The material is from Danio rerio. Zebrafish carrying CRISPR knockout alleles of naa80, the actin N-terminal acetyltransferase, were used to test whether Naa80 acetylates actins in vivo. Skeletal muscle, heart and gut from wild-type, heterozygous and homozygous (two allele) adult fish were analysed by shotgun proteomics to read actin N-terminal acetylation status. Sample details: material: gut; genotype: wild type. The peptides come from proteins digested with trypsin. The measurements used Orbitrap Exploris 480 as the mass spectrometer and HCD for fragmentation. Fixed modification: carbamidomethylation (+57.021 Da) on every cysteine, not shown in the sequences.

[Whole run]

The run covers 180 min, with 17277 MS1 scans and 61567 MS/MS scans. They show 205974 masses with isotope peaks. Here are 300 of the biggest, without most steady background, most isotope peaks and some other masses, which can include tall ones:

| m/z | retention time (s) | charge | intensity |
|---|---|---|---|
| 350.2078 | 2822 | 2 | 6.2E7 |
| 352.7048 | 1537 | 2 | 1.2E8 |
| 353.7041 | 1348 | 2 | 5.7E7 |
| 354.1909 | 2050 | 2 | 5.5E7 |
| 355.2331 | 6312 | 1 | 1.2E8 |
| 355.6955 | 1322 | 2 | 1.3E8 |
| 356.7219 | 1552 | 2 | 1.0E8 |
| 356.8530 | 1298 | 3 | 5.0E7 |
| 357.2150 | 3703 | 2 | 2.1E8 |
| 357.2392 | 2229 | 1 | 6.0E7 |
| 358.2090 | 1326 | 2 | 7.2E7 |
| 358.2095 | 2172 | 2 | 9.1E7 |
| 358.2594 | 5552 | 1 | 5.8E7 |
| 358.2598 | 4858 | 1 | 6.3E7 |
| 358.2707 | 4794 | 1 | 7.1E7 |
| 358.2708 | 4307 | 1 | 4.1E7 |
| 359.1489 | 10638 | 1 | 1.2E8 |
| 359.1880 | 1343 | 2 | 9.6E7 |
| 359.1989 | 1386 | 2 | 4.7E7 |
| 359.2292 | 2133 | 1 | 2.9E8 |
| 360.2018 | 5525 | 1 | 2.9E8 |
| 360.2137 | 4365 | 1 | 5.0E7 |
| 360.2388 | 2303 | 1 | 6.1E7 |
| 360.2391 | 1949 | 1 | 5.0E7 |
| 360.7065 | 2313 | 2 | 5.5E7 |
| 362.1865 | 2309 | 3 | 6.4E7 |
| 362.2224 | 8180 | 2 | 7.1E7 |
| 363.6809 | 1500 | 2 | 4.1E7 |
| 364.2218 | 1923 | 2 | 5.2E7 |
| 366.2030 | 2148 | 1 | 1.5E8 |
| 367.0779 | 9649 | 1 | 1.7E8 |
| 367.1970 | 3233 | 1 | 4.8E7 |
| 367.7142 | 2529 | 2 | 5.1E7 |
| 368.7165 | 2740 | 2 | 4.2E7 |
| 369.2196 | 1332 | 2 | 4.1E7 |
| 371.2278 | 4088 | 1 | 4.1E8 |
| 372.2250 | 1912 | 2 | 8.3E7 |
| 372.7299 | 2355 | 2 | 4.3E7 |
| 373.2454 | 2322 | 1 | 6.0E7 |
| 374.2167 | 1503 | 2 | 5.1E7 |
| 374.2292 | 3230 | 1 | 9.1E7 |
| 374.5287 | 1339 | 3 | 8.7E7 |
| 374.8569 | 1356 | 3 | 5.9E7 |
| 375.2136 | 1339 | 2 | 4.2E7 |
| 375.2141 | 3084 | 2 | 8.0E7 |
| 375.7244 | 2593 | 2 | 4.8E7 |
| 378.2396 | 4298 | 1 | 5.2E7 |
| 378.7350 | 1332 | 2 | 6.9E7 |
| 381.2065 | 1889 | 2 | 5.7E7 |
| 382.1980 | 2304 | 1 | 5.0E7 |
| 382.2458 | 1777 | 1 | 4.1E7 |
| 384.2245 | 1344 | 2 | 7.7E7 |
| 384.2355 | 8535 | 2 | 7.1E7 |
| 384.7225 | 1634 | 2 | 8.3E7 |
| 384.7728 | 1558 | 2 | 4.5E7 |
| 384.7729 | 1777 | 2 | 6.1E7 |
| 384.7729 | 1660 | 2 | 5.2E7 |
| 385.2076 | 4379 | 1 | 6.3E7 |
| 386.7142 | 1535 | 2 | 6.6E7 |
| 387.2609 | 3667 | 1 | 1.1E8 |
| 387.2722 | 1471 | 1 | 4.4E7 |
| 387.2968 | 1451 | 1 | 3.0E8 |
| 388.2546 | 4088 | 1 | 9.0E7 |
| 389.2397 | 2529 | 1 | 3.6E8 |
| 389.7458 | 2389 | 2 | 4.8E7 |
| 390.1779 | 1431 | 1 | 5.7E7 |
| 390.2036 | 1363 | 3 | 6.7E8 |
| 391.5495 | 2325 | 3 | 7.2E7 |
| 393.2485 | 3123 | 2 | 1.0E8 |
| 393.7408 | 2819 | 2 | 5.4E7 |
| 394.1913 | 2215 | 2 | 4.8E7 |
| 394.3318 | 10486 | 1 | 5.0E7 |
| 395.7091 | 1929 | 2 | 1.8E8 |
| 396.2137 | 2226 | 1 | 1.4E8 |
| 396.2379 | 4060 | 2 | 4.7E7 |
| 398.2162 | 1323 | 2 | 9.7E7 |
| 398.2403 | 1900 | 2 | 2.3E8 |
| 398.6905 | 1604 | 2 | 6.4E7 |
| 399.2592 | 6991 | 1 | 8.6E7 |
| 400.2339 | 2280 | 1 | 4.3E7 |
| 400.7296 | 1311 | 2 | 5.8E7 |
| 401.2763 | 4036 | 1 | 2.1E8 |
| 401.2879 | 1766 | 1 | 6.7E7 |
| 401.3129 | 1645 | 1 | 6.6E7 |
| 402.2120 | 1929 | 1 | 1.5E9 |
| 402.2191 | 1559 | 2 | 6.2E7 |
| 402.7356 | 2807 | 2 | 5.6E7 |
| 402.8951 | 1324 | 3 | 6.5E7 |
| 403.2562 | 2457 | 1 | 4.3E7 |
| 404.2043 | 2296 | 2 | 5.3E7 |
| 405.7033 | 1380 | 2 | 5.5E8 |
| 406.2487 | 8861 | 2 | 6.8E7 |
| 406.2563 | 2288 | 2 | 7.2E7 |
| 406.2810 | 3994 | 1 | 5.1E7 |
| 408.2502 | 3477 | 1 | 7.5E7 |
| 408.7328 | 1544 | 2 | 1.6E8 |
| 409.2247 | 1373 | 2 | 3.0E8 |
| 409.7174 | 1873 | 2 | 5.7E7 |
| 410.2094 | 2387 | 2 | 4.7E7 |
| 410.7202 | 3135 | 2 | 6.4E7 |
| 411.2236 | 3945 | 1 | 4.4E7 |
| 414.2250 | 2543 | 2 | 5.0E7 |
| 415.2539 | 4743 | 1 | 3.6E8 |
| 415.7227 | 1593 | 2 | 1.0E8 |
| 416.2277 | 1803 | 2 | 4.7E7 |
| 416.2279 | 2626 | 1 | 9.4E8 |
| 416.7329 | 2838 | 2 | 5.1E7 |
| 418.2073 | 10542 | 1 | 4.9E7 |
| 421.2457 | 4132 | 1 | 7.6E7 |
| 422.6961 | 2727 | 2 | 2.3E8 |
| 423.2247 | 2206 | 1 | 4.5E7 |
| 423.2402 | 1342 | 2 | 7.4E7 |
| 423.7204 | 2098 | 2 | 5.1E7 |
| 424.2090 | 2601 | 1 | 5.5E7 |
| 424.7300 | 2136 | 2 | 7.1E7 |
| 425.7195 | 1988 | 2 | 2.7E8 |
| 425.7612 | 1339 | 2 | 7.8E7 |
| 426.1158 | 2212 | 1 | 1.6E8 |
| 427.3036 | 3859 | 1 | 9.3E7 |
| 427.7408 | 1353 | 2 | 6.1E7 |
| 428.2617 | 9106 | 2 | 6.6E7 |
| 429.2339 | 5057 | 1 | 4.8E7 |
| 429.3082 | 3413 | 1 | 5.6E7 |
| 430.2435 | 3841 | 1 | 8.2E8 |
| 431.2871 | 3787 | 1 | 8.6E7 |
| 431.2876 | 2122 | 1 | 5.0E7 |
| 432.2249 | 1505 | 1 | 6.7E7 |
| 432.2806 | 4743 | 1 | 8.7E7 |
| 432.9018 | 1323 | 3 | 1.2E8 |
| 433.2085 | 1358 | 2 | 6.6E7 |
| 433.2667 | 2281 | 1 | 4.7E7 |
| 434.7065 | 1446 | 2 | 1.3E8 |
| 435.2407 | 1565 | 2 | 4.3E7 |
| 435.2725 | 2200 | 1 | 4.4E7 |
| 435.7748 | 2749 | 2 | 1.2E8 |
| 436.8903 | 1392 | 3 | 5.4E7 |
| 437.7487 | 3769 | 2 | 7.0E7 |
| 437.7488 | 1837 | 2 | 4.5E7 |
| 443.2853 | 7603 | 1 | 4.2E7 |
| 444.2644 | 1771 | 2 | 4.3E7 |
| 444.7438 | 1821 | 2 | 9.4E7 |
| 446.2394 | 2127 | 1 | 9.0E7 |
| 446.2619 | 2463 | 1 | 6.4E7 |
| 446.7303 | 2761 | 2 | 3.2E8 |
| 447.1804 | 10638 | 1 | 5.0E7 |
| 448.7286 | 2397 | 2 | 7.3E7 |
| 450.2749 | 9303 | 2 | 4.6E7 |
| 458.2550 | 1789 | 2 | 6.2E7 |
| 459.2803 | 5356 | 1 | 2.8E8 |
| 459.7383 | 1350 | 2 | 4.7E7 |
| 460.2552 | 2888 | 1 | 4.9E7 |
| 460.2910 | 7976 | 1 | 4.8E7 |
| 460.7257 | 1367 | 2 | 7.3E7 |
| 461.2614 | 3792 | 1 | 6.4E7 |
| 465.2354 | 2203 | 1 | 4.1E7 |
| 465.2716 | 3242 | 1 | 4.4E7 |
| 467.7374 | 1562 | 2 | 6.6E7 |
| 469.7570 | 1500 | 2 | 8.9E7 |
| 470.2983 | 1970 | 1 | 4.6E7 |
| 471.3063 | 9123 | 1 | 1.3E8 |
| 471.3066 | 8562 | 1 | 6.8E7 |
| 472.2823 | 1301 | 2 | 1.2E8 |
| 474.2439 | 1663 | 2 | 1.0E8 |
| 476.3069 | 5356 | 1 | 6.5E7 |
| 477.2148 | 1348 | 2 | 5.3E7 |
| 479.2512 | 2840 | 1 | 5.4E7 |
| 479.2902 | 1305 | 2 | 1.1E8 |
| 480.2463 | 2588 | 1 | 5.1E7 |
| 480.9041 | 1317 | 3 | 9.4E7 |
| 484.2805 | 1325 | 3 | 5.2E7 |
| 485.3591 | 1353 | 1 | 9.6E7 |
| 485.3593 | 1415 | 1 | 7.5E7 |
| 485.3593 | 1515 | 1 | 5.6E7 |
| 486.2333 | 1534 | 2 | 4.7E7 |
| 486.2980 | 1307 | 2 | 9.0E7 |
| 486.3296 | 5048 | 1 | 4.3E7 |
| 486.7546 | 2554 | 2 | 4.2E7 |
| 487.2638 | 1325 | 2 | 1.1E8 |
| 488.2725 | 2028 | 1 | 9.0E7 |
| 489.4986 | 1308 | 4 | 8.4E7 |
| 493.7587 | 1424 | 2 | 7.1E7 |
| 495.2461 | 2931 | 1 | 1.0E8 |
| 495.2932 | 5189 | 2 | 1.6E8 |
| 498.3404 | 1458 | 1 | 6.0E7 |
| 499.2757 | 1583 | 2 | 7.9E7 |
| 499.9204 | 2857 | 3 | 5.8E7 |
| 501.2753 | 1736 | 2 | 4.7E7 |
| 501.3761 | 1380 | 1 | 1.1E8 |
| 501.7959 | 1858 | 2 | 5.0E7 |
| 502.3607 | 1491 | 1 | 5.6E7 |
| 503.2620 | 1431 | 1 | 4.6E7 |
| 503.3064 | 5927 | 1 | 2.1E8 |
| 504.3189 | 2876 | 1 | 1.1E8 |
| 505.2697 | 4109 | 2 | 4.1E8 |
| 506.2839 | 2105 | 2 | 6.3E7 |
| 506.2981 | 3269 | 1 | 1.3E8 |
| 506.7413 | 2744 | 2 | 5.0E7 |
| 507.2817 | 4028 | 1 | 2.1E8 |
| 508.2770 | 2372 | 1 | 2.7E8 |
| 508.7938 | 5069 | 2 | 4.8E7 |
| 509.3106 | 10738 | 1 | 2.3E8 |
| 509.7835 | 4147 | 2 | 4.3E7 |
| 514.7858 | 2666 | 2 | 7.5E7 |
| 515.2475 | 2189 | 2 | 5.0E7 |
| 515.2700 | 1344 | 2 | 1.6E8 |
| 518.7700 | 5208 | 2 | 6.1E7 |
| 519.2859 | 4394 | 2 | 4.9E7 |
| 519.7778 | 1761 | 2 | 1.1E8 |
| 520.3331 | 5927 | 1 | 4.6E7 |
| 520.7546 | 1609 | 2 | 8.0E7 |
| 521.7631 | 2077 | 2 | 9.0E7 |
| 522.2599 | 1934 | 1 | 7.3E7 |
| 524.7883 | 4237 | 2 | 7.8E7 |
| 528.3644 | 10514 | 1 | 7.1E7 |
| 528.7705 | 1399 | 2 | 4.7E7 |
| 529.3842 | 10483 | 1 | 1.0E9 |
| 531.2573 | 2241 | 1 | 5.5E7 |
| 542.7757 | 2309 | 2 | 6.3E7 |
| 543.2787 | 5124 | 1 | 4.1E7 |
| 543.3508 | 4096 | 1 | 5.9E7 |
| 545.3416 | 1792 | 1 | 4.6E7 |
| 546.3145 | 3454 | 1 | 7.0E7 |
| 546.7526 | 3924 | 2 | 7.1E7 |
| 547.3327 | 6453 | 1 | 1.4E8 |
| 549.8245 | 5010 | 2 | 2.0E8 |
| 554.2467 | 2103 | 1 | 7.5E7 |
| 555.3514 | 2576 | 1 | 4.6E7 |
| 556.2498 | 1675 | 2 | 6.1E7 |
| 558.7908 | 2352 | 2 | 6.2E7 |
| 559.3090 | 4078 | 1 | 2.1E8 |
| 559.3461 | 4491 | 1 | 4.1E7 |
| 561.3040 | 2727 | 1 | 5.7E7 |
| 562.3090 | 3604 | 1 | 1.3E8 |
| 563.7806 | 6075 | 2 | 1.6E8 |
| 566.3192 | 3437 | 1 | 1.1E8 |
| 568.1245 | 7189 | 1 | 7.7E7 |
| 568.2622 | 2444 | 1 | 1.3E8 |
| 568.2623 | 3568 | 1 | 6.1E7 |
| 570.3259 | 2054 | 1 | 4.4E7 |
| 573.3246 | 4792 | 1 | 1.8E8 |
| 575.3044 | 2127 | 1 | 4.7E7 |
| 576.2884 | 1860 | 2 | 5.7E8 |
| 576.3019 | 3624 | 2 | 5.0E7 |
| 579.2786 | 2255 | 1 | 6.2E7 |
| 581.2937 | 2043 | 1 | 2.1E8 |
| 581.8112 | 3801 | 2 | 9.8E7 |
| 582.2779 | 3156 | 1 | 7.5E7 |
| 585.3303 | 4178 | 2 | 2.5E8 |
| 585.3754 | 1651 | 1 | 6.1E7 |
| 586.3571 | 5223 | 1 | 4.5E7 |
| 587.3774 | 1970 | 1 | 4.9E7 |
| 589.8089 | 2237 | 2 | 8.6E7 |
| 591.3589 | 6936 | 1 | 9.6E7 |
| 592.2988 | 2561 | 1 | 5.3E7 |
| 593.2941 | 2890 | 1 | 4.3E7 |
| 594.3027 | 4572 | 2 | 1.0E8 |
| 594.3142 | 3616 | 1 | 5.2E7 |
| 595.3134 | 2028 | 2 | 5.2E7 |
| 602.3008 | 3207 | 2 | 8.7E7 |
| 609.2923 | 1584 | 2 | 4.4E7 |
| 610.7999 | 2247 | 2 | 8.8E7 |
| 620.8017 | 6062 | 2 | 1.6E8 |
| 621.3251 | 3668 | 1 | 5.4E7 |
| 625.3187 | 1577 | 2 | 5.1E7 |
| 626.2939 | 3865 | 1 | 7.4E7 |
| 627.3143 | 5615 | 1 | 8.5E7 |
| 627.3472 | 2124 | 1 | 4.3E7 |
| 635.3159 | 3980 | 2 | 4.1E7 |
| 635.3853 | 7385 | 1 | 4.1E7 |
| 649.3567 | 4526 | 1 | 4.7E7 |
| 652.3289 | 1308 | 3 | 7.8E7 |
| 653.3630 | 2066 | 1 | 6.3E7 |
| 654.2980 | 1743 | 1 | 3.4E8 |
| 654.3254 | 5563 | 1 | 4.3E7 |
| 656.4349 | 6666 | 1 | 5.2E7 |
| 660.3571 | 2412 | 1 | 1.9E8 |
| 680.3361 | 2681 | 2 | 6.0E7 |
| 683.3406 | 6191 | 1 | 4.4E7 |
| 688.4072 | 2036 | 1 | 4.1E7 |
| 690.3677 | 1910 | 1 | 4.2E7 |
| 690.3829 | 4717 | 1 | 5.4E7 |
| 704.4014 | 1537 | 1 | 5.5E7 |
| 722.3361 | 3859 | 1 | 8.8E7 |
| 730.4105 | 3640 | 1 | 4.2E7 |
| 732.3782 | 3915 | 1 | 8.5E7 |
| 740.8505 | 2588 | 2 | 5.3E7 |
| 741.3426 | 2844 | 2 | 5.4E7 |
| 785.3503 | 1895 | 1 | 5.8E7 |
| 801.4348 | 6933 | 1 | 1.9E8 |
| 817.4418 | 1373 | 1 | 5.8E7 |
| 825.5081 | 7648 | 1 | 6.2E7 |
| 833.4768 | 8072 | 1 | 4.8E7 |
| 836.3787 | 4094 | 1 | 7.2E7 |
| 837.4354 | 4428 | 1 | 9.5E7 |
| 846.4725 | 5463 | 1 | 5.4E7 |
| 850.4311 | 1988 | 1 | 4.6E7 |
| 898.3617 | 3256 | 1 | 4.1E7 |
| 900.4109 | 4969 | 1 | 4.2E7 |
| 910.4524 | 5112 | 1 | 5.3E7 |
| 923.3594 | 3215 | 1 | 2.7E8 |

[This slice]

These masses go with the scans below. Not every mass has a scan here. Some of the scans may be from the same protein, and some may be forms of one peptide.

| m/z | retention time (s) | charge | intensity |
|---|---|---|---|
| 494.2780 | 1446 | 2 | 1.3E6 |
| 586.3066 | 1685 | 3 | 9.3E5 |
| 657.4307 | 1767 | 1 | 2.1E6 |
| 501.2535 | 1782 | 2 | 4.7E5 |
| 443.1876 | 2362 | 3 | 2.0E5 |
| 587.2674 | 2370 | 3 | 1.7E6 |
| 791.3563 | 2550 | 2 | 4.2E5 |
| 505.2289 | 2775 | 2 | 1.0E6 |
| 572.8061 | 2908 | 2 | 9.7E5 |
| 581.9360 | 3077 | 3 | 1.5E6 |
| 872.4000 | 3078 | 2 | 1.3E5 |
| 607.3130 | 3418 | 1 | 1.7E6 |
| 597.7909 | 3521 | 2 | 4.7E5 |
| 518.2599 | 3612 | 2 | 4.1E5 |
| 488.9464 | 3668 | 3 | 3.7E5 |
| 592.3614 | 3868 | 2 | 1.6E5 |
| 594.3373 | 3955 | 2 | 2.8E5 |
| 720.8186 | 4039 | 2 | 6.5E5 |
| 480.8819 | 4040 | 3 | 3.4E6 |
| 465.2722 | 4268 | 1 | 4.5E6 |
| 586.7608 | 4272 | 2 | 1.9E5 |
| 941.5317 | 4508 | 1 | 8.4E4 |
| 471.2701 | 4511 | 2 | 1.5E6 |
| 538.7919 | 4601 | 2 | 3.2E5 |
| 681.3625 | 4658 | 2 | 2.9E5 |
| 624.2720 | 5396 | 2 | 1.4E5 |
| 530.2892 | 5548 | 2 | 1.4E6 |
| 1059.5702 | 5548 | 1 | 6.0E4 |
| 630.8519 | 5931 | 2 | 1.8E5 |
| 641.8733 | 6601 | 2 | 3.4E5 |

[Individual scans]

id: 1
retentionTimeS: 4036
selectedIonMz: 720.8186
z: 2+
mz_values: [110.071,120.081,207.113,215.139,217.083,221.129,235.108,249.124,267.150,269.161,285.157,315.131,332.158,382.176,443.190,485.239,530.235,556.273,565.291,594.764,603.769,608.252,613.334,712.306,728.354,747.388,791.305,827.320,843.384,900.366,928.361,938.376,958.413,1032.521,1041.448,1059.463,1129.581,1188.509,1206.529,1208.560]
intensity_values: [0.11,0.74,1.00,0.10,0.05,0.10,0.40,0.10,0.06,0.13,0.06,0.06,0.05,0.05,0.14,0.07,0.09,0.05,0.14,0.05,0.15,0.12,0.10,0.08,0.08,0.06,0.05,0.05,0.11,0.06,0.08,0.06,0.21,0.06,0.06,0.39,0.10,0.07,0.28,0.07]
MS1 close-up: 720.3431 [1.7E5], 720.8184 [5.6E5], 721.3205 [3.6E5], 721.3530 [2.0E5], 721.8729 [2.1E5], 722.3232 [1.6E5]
Peptide: SFFTDDDKTDHL
Probability correct: 0.99
Protein: Rho GDP dissociation inhibitor (GDI) gamma (arhgdig, Q7SZQ6)
Assigned peaks:
immonium H	110.07
immonium F	120.08
a2	207.11
TD internal	217.08
FT-CO internal	221.13
b2	235.11
FT internal	249.12
y2	269.16
b3	382.18
y4	485.24
y9^2	530.24
y10-H2O^2	594.76
y10^2	603.77
y5	613.33
p-NH3^2	712.31
y6	728.35
y7	843.38
y8	958.41
y9-H2O	1041.45
y9	1059.46
y10-H2O	1188.51
y10	1206.53

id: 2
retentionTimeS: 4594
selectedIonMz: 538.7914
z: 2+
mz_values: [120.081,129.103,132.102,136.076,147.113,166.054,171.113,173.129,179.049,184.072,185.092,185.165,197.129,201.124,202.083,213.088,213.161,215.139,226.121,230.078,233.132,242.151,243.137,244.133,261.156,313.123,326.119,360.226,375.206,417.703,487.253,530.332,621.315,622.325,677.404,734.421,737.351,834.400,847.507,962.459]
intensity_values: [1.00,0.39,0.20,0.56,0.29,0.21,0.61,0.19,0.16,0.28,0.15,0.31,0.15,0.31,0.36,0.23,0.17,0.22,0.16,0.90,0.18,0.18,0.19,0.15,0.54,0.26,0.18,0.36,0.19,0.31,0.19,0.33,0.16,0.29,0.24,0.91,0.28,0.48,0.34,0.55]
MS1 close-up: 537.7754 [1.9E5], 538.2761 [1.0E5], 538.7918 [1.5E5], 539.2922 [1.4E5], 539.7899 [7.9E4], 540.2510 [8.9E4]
Peptide: NDLGFGIVNK
Probability correct: 0.99
Protein: Uncharacterized protein isoform X1 (fi17d03, A0A8M2BG04)
Assigned peaks:
immonium F	120.08
y1-H2O	129.10
y1	147.11
LG internal	171.11
IV-CO internal	185.17
a2	202.08
IV internal	213.16
b2	230.08
y2-NH3	244.13
y2	261.16
y3	360.23
LGFG internal	375.21
y5	530.33
y6	677.40
y7	734.42
y8	847.51

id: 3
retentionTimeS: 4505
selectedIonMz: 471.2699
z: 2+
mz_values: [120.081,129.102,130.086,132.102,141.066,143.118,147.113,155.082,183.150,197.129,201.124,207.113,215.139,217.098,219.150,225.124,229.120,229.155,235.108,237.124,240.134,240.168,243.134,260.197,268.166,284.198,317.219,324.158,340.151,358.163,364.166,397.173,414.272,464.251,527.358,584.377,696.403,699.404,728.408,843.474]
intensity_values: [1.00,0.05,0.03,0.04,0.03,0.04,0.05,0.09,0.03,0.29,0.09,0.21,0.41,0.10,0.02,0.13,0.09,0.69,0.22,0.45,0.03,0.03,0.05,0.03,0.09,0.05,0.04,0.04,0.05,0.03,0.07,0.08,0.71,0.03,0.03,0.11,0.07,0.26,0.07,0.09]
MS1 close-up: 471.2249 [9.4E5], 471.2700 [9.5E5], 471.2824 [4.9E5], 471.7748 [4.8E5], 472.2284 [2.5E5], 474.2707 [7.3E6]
Peptide: ELDGIPGIK
Probability correct: 0.99
Protein: Dehydrogenase/reductase SDR family member 6 (bdh2, Q561X9)
Assigned peaks:
y1-H2O	129.10
y1-NH3	130.09
y1	147.11
a2	215.14
b2-H2O	225.12
b2	243.13
y2	260.20
GIP internal	268.17
y3	317.22
b3-H2O	340.15
b3	358.16
b4-H2O	397.17
y4	414.27
y5	527.36
y6	584.38
y7	699.40

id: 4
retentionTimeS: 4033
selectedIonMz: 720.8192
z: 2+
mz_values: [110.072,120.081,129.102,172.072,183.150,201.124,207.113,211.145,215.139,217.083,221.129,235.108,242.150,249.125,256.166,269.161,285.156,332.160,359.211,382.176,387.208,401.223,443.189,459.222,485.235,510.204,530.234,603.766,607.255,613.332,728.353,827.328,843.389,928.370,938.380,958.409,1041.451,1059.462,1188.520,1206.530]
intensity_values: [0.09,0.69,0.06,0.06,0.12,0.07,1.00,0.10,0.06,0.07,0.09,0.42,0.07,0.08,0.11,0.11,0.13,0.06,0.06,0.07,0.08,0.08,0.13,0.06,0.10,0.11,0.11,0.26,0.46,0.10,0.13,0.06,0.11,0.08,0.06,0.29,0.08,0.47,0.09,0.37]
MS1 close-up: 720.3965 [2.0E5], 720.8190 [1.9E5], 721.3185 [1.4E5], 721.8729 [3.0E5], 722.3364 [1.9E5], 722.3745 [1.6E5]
The same precursor as scan 1 and at about the same time. The peaks in common include scan 1's y5, y6, y7, y8, y9, y9^2, y10 and y10^2.
Peptide: SFFTDDDKTDHL
Probability correct: 0.99
Protein: Rho GDP dissociation inhibitor (GDI) gamma (arhgdig, Q7SZQ6)
Assigned peaks:
immonium H	110.07
immonium F	120.08
a2	207.11
TD internal	217.08
FT-CO internal	221.13
b2	235.11
FT internal	249.13
y2	269.16
b3	382.18
y4	485.24
y9^2	530.23
y10^2	603.77
y5	613.33
y6	728.35
y7	843.39
y8	958.41
y9-H2O	1041.45
y9	1059.46
y10-H2O	1188.52
y10	1206.53

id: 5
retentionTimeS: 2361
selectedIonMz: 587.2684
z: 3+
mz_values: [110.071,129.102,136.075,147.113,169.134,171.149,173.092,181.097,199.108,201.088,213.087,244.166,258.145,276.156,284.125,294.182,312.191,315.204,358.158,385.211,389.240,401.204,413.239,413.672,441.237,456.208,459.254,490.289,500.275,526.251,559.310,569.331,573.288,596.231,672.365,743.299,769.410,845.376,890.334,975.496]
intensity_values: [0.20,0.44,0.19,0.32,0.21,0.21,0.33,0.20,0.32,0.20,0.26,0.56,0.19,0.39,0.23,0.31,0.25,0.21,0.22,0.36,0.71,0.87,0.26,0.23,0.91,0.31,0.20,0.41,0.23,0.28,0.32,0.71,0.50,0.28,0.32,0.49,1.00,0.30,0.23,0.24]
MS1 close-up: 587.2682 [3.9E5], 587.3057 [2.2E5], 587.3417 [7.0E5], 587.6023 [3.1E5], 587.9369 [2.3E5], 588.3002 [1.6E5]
Peptide: AEEHEFM(+15.99)TPVEEAPK
Probability correct: 0.99
Protein: Rho GDP dissociation inhibitor (GDI) gamma (arhgdig, Q7SZQ6)
Assigned peaks:
immonium H	110.07
y1-H2O	129.10
y1	147.11
a2	173.09
b2	201.09
y2	244.17
y3	315.20
y7^2	385.21
PVEEA internal	526.25
y5	573.29
b5	596.23
y6	672.37
b6	743.30
y7	769.41
b7	890.33

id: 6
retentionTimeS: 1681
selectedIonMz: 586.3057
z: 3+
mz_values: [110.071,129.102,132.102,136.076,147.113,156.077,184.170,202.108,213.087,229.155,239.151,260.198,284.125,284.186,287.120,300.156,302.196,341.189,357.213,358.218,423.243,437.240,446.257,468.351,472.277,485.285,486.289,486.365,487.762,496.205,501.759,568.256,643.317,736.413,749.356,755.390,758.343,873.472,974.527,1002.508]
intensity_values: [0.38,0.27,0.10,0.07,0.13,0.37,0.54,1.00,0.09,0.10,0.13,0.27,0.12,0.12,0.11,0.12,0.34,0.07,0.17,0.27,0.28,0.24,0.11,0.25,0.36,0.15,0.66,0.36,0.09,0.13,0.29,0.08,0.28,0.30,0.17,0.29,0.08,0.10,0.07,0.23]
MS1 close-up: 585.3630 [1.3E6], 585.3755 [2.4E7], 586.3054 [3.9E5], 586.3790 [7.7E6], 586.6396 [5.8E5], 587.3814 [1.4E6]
Peptide: VRPPGATGHEPADPDIK
Probability correct: 0.90
Protein: alpha-1,2-Mannosidase (man1a1, Q5RHM7)
Assigned peaks:
immonium H	110.07
y1-H2O	129.10
y1	147.11
b2-NH3	239.15
y2	260.20
PAD internal	284.13
y3-H2O	357.21
b9^2	437.24
y4	472.28
PADPD internal	496.21
b10^2	501.76
b13^2	643.32
b8	736.41
b15^2	749.36
y7	755.39
b9	873.47
b10	1002.51

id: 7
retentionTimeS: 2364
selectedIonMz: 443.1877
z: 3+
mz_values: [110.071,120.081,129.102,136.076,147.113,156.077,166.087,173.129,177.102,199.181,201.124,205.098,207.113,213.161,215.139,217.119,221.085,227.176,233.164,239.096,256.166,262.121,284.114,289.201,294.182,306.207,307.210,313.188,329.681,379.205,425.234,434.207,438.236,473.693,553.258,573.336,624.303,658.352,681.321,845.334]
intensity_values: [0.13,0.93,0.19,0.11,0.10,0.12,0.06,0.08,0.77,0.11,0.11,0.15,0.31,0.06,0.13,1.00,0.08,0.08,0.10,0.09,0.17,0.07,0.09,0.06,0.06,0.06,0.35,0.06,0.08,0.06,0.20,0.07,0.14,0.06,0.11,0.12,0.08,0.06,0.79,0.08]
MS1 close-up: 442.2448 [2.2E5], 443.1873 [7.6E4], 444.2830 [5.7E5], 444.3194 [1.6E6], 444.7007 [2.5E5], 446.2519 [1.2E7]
Relative to scan 1, this peptide measures about 113.08 Da lighter. Shifted by that mass, divided by the ion's charge: that scan's y2 to 156.08 (y1 here), y8 to 845.33 (y7 here), y9^2 to 473.69 (y8^2 here).
Peptide: SFFTDDDKTDH
Probability correct: 0.55
Also possible: something else, 0.45
Protein: Rho GDP dissociation inhibitor (GDI) gamma (arhgdig, Q7SZQ6), if the peptide is right
Assigned peaks:
immonium H	110.07
immonium F	120.08
y1	156.08
a2	207.11
y8^2	473.69
y7	845.33

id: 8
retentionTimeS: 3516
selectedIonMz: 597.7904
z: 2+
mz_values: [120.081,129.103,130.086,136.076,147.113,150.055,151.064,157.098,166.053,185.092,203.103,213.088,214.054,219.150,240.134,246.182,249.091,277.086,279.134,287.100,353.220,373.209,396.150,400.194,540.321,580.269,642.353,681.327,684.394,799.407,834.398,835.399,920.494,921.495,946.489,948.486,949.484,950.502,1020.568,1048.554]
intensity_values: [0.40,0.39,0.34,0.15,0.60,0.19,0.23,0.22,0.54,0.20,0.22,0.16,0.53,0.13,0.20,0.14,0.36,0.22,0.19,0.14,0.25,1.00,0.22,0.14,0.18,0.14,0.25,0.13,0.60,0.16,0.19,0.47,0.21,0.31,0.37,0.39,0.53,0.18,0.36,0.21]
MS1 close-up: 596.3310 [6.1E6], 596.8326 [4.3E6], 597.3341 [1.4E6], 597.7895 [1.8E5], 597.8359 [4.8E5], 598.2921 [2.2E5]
Peptide: TM(+15.99)FDPTLPEK
Probability correct: 0.90
Protein: Uncharacterized protein isoform X1 (fi17d03, A0A8M2BG04)
Assigned peaks:
immonium F	120.08
y1-H2O	129.10
y1-NH3	130.09
y1	147.11
b2-CH4SO	185.09
b2	249.09
y3	373.21
y6	684.39
y8	946.49

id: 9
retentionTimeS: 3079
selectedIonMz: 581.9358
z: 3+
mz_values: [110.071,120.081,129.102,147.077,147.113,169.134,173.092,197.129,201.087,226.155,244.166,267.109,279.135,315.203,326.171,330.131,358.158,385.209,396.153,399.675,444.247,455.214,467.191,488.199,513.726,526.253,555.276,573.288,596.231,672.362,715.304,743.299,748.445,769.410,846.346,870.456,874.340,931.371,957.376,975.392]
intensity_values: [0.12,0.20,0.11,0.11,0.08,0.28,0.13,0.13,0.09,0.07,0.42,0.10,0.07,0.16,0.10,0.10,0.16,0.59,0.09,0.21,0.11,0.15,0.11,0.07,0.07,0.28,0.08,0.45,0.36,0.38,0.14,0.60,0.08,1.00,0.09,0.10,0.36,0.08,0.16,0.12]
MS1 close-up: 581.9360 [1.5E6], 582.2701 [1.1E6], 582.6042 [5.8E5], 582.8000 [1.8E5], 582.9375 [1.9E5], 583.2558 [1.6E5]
Relative to scan 5, this peptide measures about 16.00 Da lighter. Recurring here: that scan's b6, y1, y2, y3, y5, y6, y7 and y7^2. Moved by the same mass: that scan's b7 to 874.34.
Peptide: AEEHEFMTPVEEAPK
Probability correct: 0.99
Protein: Rho GDP dissociation inhibitor (GDI) gamma (arhgdig, Q7SZQ6)
Assigned peaks:
immonium H	110.07
immonium F	120.08
y1-H2O	129.10
y1	147.11
PV-CO internal	169.13
a2	173.09
PV internal	197.13
b2	201.09
y2-H2O	226.16
y2	244.17
EH internal	267.11
y3	315.20
PVE internal	326.17
b3	330.13
VEE internal	358.16
y7^2	385.21
EEH internal	396.15
y4	444.25
PVEE internal	455.21
b4	467.19
b8^2	488.20
PVEEA internal	526.25
y5-H2O	555.28
y5	573.29
b5	596.23
y6	672.36
b12^2	715.30
b6	743.30
y7	769.41
a7	846.35
y8	870.46
b7	874.34
b8-H2O	957.38
b8	975.39

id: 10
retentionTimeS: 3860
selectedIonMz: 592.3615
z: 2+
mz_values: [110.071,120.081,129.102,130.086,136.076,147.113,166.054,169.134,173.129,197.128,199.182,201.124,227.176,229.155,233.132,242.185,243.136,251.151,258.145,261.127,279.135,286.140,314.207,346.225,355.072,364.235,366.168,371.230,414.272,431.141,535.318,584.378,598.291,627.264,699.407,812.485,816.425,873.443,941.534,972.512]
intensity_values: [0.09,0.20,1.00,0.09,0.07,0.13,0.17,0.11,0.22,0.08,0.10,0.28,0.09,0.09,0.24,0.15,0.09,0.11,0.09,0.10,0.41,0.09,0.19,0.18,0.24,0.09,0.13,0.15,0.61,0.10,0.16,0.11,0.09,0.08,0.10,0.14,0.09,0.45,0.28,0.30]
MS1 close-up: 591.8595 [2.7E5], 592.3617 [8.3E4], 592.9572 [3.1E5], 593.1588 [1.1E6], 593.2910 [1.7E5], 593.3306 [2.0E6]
Peptide: LKELDGIPGIK as its M+1 isotope
Probability correct: 0.99
Protein: Dehydrogenase/reductase SDR family member 6 (bdh2, Q561X9)
Assigned peaks:
y1-H2O	129.10
y1-NH3	130.09
y1	147.11
b2	242.19
LDG internal	286.14
b3	371.23
y4	414.27
y10^2	535.32
y6	584.38
y7	699.41
y8	812.49
y9	941.53

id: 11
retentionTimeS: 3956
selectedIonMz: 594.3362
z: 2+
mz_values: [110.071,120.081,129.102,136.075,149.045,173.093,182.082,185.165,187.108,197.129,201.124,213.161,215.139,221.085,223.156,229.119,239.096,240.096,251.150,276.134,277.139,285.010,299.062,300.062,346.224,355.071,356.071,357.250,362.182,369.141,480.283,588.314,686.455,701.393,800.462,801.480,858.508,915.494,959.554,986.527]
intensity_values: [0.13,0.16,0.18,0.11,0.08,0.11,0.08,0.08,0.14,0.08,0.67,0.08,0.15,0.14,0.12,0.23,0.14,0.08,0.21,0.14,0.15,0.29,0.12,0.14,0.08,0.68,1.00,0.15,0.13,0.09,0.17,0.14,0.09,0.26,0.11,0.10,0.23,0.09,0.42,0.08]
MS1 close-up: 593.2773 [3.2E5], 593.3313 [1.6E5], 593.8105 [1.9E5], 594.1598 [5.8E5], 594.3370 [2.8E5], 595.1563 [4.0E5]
Peptide: DLTGDLNALKK
Probability correct: 0.85
Also possible: something else, 0.15
Protein: Rho GDP dissociation inhibitor (GDI) gamma (arhgdig, Q7SZQ6)
Assigned peaks:
y1-H2O	129.10
a2	201.12
b2	229.12
y9^2	480.28
y6	686.46
y7	801.48
y8	858.51
y9	959.55

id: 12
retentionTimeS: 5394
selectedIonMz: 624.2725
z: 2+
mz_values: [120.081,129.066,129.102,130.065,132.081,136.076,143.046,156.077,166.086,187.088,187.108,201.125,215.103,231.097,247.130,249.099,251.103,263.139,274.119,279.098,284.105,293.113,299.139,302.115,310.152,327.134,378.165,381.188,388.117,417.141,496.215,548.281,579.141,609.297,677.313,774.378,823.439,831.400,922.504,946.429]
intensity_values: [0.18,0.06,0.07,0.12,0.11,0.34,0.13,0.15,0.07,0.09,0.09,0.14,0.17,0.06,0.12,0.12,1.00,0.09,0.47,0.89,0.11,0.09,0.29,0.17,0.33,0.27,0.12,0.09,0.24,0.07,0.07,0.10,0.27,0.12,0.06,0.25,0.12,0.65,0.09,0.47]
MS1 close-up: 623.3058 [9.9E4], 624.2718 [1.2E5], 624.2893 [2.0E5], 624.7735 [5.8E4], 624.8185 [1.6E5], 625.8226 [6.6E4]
Peptide: DWDGPEERPF
Probability correct: 0.98
Protein: Rho GDP dissociation inhibitor (GDI) gamma (arhgdig, Q7SZQ6)
Assigned peaks:
immonium F	120.08
y1	166.09
y2	263.14
a2	274.12
b2-H2O	284.11
b2	302.12
b3	417.14
y4	548.28
PEERP internal	609.30
y6	774.38
y7	831.40
y8	946.43

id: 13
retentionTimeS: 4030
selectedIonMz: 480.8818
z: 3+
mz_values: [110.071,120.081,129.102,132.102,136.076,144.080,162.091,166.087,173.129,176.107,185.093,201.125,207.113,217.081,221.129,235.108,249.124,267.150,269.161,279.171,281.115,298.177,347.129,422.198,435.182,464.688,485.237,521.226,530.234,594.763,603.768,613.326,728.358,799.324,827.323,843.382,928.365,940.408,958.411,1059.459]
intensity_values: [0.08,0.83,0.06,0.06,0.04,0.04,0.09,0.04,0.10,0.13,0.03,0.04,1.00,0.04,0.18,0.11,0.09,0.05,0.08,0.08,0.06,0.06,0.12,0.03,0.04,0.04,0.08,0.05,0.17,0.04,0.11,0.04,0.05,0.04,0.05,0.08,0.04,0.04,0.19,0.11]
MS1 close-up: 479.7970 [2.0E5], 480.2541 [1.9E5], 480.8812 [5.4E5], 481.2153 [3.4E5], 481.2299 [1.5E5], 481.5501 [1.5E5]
Same neutral mass as scan 4, in a different charge state and at about the same time. The peaks in common include that scan's y4, y5, y6, y7, y8, y9, y9^2 and y10^2.
Peptide: SFFTDDDKTDHL
Probability correct: 0.99
Protein: Rho GDP dissociation inhibitor (GDI) gamma (arhgdig, Q7SZQ6)
Assigned peaks:
immonium H	110.07
immonium F	120.08
y1	132.10
a2	207.11
TD internal	217.08
FT-CO internal	221.13
b2	235.11
FT internal	249.12
y2	269.16
y7^2	422.20
y4	485.24
y9-H2O^2	521.23
y9^2	530.23
y10-H2O^2	594.76
y10^2	603.77
y5	613.33
y6	728.36
y7	843.38
y8-H2O	940.41
y8	958.41
y9	1059.46

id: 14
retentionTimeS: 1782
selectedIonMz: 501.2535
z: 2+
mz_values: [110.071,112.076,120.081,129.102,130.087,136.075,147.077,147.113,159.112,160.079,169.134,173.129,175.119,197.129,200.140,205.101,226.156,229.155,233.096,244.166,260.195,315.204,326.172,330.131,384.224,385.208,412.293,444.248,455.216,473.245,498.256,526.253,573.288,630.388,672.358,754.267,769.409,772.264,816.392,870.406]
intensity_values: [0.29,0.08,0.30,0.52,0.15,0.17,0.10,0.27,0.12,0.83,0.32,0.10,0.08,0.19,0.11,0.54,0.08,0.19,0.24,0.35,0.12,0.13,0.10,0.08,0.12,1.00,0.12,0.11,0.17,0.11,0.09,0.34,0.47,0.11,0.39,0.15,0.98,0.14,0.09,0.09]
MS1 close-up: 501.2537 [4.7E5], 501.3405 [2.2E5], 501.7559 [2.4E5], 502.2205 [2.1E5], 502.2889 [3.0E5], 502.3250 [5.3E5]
Compared with scan 9, the neutral mass is about 742.29 Da lighter. Recurring here: that scan's y1, y2, y3, y4, y5, y6, y7 and y7^2. Moved by the same mass: that scan's b8 to 233.10 (b2 here).
Peptide: MTPVEEAPK
Probability correct: 0.99
Protein: Rho GDP dissociation inhibitor (GDI) gamma (arhgdig, Q7SZQ6)
Assigned peaks:
y1-H2O	129.10
y1-NH3	130.09
y1	147.11
PV-CO internal	169.13
PV internal	197.13
a2	205.10
y2-H2O	226.16
b2	233.10
y2	244.17
y3	315.20
PVE internal	326.17
EEA internal	330.13
y7^2	385.21
y4	444.25
PVEE internal	455.22
PVEEA internal	526.25
y5	573.29
y6	672.36
y7	769.41

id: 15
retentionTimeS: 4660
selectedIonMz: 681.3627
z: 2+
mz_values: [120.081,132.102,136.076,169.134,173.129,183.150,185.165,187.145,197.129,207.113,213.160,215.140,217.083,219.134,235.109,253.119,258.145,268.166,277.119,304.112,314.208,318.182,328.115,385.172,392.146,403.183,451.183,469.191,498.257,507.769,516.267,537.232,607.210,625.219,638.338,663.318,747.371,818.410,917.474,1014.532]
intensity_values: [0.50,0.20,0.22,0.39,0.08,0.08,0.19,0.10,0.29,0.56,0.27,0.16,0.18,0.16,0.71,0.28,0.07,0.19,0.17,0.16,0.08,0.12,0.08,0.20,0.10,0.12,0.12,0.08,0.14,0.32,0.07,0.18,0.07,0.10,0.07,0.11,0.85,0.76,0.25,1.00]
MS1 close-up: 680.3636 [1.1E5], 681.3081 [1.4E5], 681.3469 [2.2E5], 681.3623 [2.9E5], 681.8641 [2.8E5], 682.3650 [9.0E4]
Peptide: AYIPVAPICTEK
Probability correct: 0.99
Protein: Uncharacterized protein (abhd14b, A0AC58JQR8)
Assigned peaks:
immonium Y	136.08
PV-CO internal	169.13
PV internal	197.13
a2	207.11
b2	235.11
y2-H2O	258.15
PVA internal	268.17
y9^2	507.77
y4	537.23
PVAPIC internal	638.34
y6	747.37
y7	818.41
y8	917.47
y9	1014.53

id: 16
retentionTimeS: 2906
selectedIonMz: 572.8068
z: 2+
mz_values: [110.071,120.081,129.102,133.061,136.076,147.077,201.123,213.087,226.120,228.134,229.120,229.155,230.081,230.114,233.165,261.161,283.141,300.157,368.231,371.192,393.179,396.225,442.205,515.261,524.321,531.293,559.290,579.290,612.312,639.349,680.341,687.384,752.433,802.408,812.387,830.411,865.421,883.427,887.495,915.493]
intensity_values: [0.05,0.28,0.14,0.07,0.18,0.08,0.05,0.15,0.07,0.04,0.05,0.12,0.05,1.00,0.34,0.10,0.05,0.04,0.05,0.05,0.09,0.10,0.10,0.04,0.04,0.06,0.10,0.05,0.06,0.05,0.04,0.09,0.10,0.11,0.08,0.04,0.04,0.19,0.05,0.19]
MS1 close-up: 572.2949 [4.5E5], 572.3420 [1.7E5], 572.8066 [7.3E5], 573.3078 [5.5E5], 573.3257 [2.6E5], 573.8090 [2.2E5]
Peptide: LDKPQGLYPN
Probability correct: 0.99
Protein: alpha-1,2-Mannosidase (man1a1, Q5RHM7)
Assigned peaks:
y1	133.06
immonium Y	136.08
a2	201.12
y2-NH3	213.09
PQ internal	226.12
b2	229.12
y2	230.11
PQG internal	283.14
y3	393.18
PQGL internal	396.23
PQGLY internal	559.29
b6	639.35
b7	752.43
b8	915.49

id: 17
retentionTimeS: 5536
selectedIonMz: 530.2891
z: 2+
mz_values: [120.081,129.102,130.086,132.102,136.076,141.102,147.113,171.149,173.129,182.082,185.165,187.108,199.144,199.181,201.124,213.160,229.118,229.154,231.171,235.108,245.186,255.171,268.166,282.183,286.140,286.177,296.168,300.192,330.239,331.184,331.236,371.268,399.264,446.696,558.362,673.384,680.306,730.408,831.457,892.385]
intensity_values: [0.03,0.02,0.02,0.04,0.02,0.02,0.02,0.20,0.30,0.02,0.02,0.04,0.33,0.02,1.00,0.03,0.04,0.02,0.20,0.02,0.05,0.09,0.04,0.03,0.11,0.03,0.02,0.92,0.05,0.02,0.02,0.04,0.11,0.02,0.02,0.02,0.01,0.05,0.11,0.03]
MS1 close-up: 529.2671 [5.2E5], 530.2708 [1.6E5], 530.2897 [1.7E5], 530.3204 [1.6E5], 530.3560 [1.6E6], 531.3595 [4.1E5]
Against scan 11, this peptide measures about 128.09 Da lighter. The peaks in common include that scan's b2. Shifted by that mass: scan 11's y6 to 558.36 (y5 here), y7 to 673.38 (y6 here), y8 to 730.41 (y7 here), y9 to 831.46 (y8 here).
Peptide: DLTGDLNALK
Probability correct: 0.95
Protein: Rho GDP dissociation inhibitor (GDI) gamma (arhgdig, Q7SZQ6)
Assigned peaks:
y1-H2O	129.10
y1-NH3	130.09
y1	147.11
a2	201.12
b2	229.12
GDL internal	286.14
y3	331.24
y5	558.36
y6	673.38
y7	730.41
y8	831.46

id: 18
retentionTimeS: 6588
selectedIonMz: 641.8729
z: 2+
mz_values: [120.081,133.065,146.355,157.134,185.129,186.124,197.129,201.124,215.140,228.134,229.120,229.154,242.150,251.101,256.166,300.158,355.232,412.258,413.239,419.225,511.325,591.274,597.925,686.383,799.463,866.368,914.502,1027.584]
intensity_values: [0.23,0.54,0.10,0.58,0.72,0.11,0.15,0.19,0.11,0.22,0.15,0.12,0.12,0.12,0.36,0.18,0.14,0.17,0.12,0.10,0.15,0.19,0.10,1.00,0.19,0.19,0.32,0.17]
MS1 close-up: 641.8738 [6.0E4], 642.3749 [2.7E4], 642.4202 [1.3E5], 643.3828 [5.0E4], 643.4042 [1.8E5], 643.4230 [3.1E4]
Peptide: ALAIDLPGLGQSK
Probability correct: 0.99
Protein: Uncharacterized protein (abhd14b, A0AC58JQR8)
Assigned peaks:
a2	157.13
b2	185.13
ID-CO internal	201.12
GLG internal	228.13
ID internal	229.12
b3	256.17
AID internal	300.16
LAID internal	413.24
y4	419.23
y7	686.38
y8	799.46
y9	914.50
y10	1027.58

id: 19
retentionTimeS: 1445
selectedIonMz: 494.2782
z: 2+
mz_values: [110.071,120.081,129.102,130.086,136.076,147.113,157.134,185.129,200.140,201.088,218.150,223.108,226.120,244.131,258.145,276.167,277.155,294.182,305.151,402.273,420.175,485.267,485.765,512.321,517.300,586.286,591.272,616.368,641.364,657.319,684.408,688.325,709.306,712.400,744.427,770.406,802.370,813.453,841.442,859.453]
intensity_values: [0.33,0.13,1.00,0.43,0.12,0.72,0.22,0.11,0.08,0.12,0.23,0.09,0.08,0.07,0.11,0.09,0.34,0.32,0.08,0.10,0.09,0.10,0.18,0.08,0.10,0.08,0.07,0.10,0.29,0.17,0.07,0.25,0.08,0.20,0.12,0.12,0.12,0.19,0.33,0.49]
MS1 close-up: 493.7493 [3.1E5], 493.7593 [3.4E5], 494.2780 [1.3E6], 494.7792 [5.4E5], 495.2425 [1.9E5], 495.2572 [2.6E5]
Peptide: KDQVDALAK
Probability correct: 0.99
Protein: Dehydrogenase/reductase SDR family member 6 (bdh2, Q561X9)
Assigned peaks:
y1-H2O	129.10
y1-NH3	130.09
y1	147.11
AL-CO internal	157.13
AL internal	185.13
y2-H2O	200.14
y2	218.15
b2-H2O	226.12
b2	244.13
y4	402.27
p-NH3^2	485.77
y5	517.30
b5	586.29
y6	616.37
b6	657.32
y7	744.43
b7	770.41
a8	813.45
b8	841.44
y8	859.45

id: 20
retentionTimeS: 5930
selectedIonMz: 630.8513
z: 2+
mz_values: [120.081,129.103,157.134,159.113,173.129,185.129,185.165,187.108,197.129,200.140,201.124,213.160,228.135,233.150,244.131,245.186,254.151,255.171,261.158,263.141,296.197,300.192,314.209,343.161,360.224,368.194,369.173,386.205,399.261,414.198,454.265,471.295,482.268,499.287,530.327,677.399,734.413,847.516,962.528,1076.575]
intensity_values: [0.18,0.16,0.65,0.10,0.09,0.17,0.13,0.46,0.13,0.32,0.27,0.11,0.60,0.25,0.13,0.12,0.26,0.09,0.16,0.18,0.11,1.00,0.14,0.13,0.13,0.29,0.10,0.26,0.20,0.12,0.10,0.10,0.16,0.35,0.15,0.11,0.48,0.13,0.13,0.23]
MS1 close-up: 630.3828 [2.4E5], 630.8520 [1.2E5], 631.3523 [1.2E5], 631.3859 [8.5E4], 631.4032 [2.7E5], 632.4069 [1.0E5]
Relative to scan 2, the neutral mass is about 184.12 Da heavier. The peaks in common include scan 2's y2, y3, y5, y6, y7 and y8. Shifted by that mass: scan 2's b2 to 414.20 (b4 here).
Peptide: AINDLGFGIVNK
Probability correct: 0.99
Protein: Uncharacterized protein isoform X1 (fi17d03, A0A8M2BG04)
Assigned peaks:
immonium F	120.08
y1-H2O	129.10
a2	157.13
b2	185.13
y2-NH3	244.13
y2	261.16
IND internal	343.16
y3	360.22
a4	386.21
b4	414.20
y5	530.33
y6	677.40
y7	734.41
y8	847.52
y9	962.53
y10	1076.58

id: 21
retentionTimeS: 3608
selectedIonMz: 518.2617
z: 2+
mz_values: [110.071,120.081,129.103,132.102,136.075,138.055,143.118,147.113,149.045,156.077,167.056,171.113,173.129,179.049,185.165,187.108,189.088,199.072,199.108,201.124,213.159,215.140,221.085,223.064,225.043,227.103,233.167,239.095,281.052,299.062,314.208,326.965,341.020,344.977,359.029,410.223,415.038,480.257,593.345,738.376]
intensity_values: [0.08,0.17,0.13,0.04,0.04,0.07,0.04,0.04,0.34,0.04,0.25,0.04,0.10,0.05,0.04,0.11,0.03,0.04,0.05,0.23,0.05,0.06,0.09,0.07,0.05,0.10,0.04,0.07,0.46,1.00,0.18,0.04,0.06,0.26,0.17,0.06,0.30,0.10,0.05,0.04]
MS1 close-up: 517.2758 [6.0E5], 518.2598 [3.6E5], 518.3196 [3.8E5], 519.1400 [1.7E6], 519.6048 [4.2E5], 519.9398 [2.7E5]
Peptide: ESPELPNHL
Probability correct: 0.70
Also possible: something else, 0.30
Protein: alpha-1,2-Mannosidase (man1a1, Q5RHM7), if the peptide is right
Assigned peaks:
immonium H	110.07
y1	132.10
a2	189.09
b2-H2O	199.07
y7^2	410.22
y4	480.26
y5	593.35

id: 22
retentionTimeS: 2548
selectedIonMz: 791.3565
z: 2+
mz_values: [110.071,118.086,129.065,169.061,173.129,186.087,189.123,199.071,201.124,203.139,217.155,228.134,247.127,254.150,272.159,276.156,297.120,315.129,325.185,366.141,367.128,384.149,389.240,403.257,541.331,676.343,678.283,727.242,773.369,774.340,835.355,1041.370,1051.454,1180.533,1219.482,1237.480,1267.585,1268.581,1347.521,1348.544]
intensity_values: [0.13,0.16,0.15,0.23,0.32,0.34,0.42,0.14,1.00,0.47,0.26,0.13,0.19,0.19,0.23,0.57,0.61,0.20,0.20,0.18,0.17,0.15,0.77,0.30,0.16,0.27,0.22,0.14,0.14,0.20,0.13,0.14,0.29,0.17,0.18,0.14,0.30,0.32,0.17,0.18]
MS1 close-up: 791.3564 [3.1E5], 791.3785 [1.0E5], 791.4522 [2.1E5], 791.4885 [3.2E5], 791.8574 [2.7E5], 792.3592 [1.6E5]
Peptide: EGQSEEEDHPVQVV
Probability correct: 0.90
Protein: Uncharacterized protein isoform X1 (fi17d03, A0A8M2BG04)
Assigned peaks:
immonium H	110.07
y1	118.09
b2-H2O	169.06
y2	217.16
b3-H2O	297.12
b3	315.13
PVQ internal	325.19
b4-H2O	384.15
y5	541.33
b9	1041.37
y10	1180.53
b11-H2O	1219.48
b11	1237.48
y11	1267.59
y11+i	1268.58
b12-H2O	1347.52
b12-NH3	1348.54

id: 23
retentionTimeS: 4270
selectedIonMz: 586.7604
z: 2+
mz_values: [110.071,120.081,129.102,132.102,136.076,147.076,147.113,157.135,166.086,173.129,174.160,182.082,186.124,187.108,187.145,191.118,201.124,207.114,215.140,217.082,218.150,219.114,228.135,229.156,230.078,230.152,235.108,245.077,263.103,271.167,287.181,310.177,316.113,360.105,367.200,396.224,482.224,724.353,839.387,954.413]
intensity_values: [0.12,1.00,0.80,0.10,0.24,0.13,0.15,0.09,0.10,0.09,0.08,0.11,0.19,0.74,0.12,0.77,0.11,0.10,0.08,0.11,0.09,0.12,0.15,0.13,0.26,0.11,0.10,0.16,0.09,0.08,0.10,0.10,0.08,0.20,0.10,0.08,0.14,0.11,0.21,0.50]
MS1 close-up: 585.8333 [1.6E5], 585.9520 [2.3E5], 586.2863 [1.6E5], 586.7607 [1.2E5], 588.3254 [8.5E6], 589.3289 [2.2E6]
Peptide: AFDDELDGKY
Probability correct: 0.99
Protein: Uncharacterized protein isoform X1 (fi17d03, A0A8M2BG04)
Assigned peaks:
immonium F	120.08
immonium Y	136.08
y1	182.08
GK internal	186.12
a2	191.12
DE-CO internal	217.08
b2	219.11
FD-CO internal	235.11
DE internal	245.08
FD internal	263.10
y2	310.18
DDE internal	360.11
y3	367.20
y4	482.22
y6	724.35
y7	839.39
y8	954.41

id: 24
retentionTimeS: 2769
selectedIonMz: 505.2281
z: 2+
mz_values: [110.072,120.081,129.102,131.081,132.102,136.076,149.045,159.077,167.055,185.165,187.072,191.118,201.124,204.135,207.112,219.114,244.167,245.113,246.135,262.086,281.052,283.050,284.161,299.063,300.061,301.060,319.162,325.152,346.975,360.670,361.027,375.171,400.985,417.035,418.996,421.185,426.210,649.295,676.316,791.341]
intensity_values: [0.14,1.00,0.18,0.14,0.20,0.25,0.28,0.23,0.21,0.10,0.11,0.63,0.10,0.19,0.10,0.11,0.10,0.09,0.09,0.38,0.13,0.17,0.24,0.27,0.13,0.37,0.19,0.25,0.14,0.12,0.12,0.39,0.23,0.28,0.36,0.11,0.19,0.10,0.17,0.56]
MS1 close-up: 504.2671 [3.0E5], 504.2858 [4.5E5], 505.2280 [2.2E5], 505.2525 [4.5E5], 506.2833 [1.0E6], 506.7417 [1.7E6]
Against scan 23, the neutral mass is about 163.06 Da lighter. Shared peaks include that scan's b2. Shifted by that mass: that scan's y3 to 204.14 (y2 here), y4 to 319.16 (y3 here), y7 to 676.32 (y6 here), y8 to 791.34 (y7 here).
Peptide: AFDDELDGK
Probability correct: 0.98
Protein: Uncharacterized protein isoform X1 (fi17d03, A0A8M2BG04)
Assigned peaks:
immonium F	120.08
y1-H2O	129.10
a2	191.12
y2	204.14
b2	219.11
y3	319.16
y6	676.32
y7	791.34

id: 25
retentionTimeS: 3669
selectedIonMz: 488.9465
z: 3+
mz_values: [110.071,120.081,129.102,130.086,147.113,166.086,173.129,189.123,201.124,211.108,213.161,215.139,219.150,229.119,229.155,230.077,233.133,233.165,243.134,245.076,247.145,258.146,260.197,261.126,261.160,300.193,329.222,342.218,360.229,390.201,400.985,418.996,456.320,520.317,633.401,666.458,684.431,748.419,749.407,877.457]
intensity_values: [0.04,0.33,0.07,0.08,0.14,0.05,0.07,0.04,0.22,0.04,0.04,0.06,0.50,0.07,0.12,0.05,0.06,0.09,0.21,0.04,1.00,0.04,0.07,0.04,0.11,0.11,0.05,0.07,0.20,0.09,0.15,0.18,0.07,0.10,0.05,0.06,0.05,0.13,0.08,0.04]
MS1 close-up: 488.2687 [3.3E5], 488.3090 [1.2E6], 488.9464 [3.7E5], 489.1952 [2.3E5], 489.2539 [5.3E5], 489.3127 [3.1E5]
Peptide: VFNTEAHPLPVIK
Probability correct: 0.85
Also possible: something else, 0.15
Protein: alpha-1,2-Mannosidase (man1a1, Q5RHM7)
Assigned peaks:
immonium H	110.07
immonium F	120.08
y1-H2O	129.10
y1-NH3	130.09
y1	147.11
VI internal	213.16
a2	219.15
b2	247.15
y2	260.20
y4	456.32
y6	666.46

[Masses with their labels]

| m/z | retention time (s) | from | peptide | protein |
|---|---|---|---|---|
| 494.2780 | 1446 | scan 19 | KDQVDALAK | bdh2 |
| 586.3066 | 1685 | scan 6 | VRPPGATGHEPADPDIK | man1a1 |
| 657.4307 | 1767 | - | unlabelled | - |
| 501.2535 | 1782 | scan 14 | MTPVEEAPK | arhgdig |
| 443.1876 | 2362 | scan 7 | SFFTDDDKTDH (uncertain) | arhgdig, if the peptide is right |
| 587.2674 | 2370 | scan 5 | AEEHEFM(+15.99)TPVEEAPK | arhgdig |
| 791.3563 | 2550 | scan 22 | EGQSEEEDHPVQVV | fi17d03 |
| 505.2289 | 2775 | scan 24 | AFDDELDGK | fi17d03 |
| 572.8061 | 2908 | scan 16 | LDKPQGLYPN | man1a1 |
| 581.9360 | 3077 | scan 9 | AEEHEFMTPVEEAPK | arhgdig |
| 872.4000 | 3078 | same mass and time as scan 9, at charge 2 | AEEHEFMTPVEEAPK | arhgdig |
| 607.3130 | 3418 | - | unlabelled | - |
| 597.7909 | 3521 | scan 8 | TM(+15.99)FDPTLPEK | fi17d03 |
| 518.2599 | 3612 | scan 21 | ESPELPNHL (uncertain) | man1a1, if the peptide is right |
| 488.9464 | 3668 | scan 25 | VFNTEAHPLPVIK | man1a1 |
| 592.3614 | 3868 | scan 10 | LKELDGIPGIK as its M+1 isotope | bdh2 |
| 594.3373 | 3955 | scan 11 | DLTGDLNALKK | arhgdig |
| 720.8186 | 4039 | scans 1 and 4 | SFFTDDDKTDHL | arhgdig |
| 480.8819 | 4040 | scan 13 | SFFTDDDKTDHL | arhgdig |
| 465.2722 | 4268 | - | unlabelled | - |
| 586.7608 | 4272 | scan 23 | AFDDELDGKY | fi17d03 |
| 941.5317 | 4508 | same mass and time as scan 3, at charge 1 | ELDGIPGIK | bdh2 |
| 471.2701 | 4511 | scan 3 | ELDGIPGIK | bdh2 |
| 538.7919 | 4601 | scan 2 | NDLGFGIVNK | fi17d03 |
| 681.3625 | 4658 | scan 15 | AYIPVAPICTEK | abhd14b |
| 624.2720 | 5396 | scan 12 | DWDGPEERPF | arhgdig |
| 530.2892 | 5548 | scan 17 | DLTGDLNALK | arhgdig |
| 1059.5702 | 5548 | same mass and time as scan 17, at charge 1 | DLTGDLNALK | arhgdig |
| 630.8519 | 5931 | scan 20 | AINDLGFGIVNK | fi17d03 |
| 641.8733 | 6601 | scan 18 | ALAIDLPGLGQSK | abhd14b |

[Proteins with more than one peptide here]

- Scans 1, 4, 5, 9, 11, 12, 13, 14 and 17: 6 peptides of Rho GDP dissociation inhibitor (GDI) gamma (arhgdig, Q7SZQ6). These scans cover residues 83-93, 147-161, 173-184 and 195-204 of its 204 residues. Scan 7 may belong here too.
- Scans 2, 8, 20, 22, 23 and 24: 6 peptides of Uncharacterized protein isoform X1 (fi17d03, A0A8M2BG04). These scans cover residues 161-170, 273-286, 313-322 and 326-337 of its 524 residues.
- Scans 3, 10 and 19: 3 peptides of Dehydrogenase/reductase SDR family member 6 (bdh2, Q561X9). These scans cover residues 43-53 and 62-70 of its 245 residues.
- Scans 6, 16 and 25: 3 peptides of alpha-1,2-Mannosidase (man1a1, Q5RHM7). These scans cover residues 142-158, 348-357 and 595-607 of its 618 residues. Scan 21 may belong here too.
- Scans 15 and 18: 2 peptides of Uncharacterized protein (abhd14b, A0AC58JQR8). These scans cover residues 66-78 and 132-143 of its 213 residues.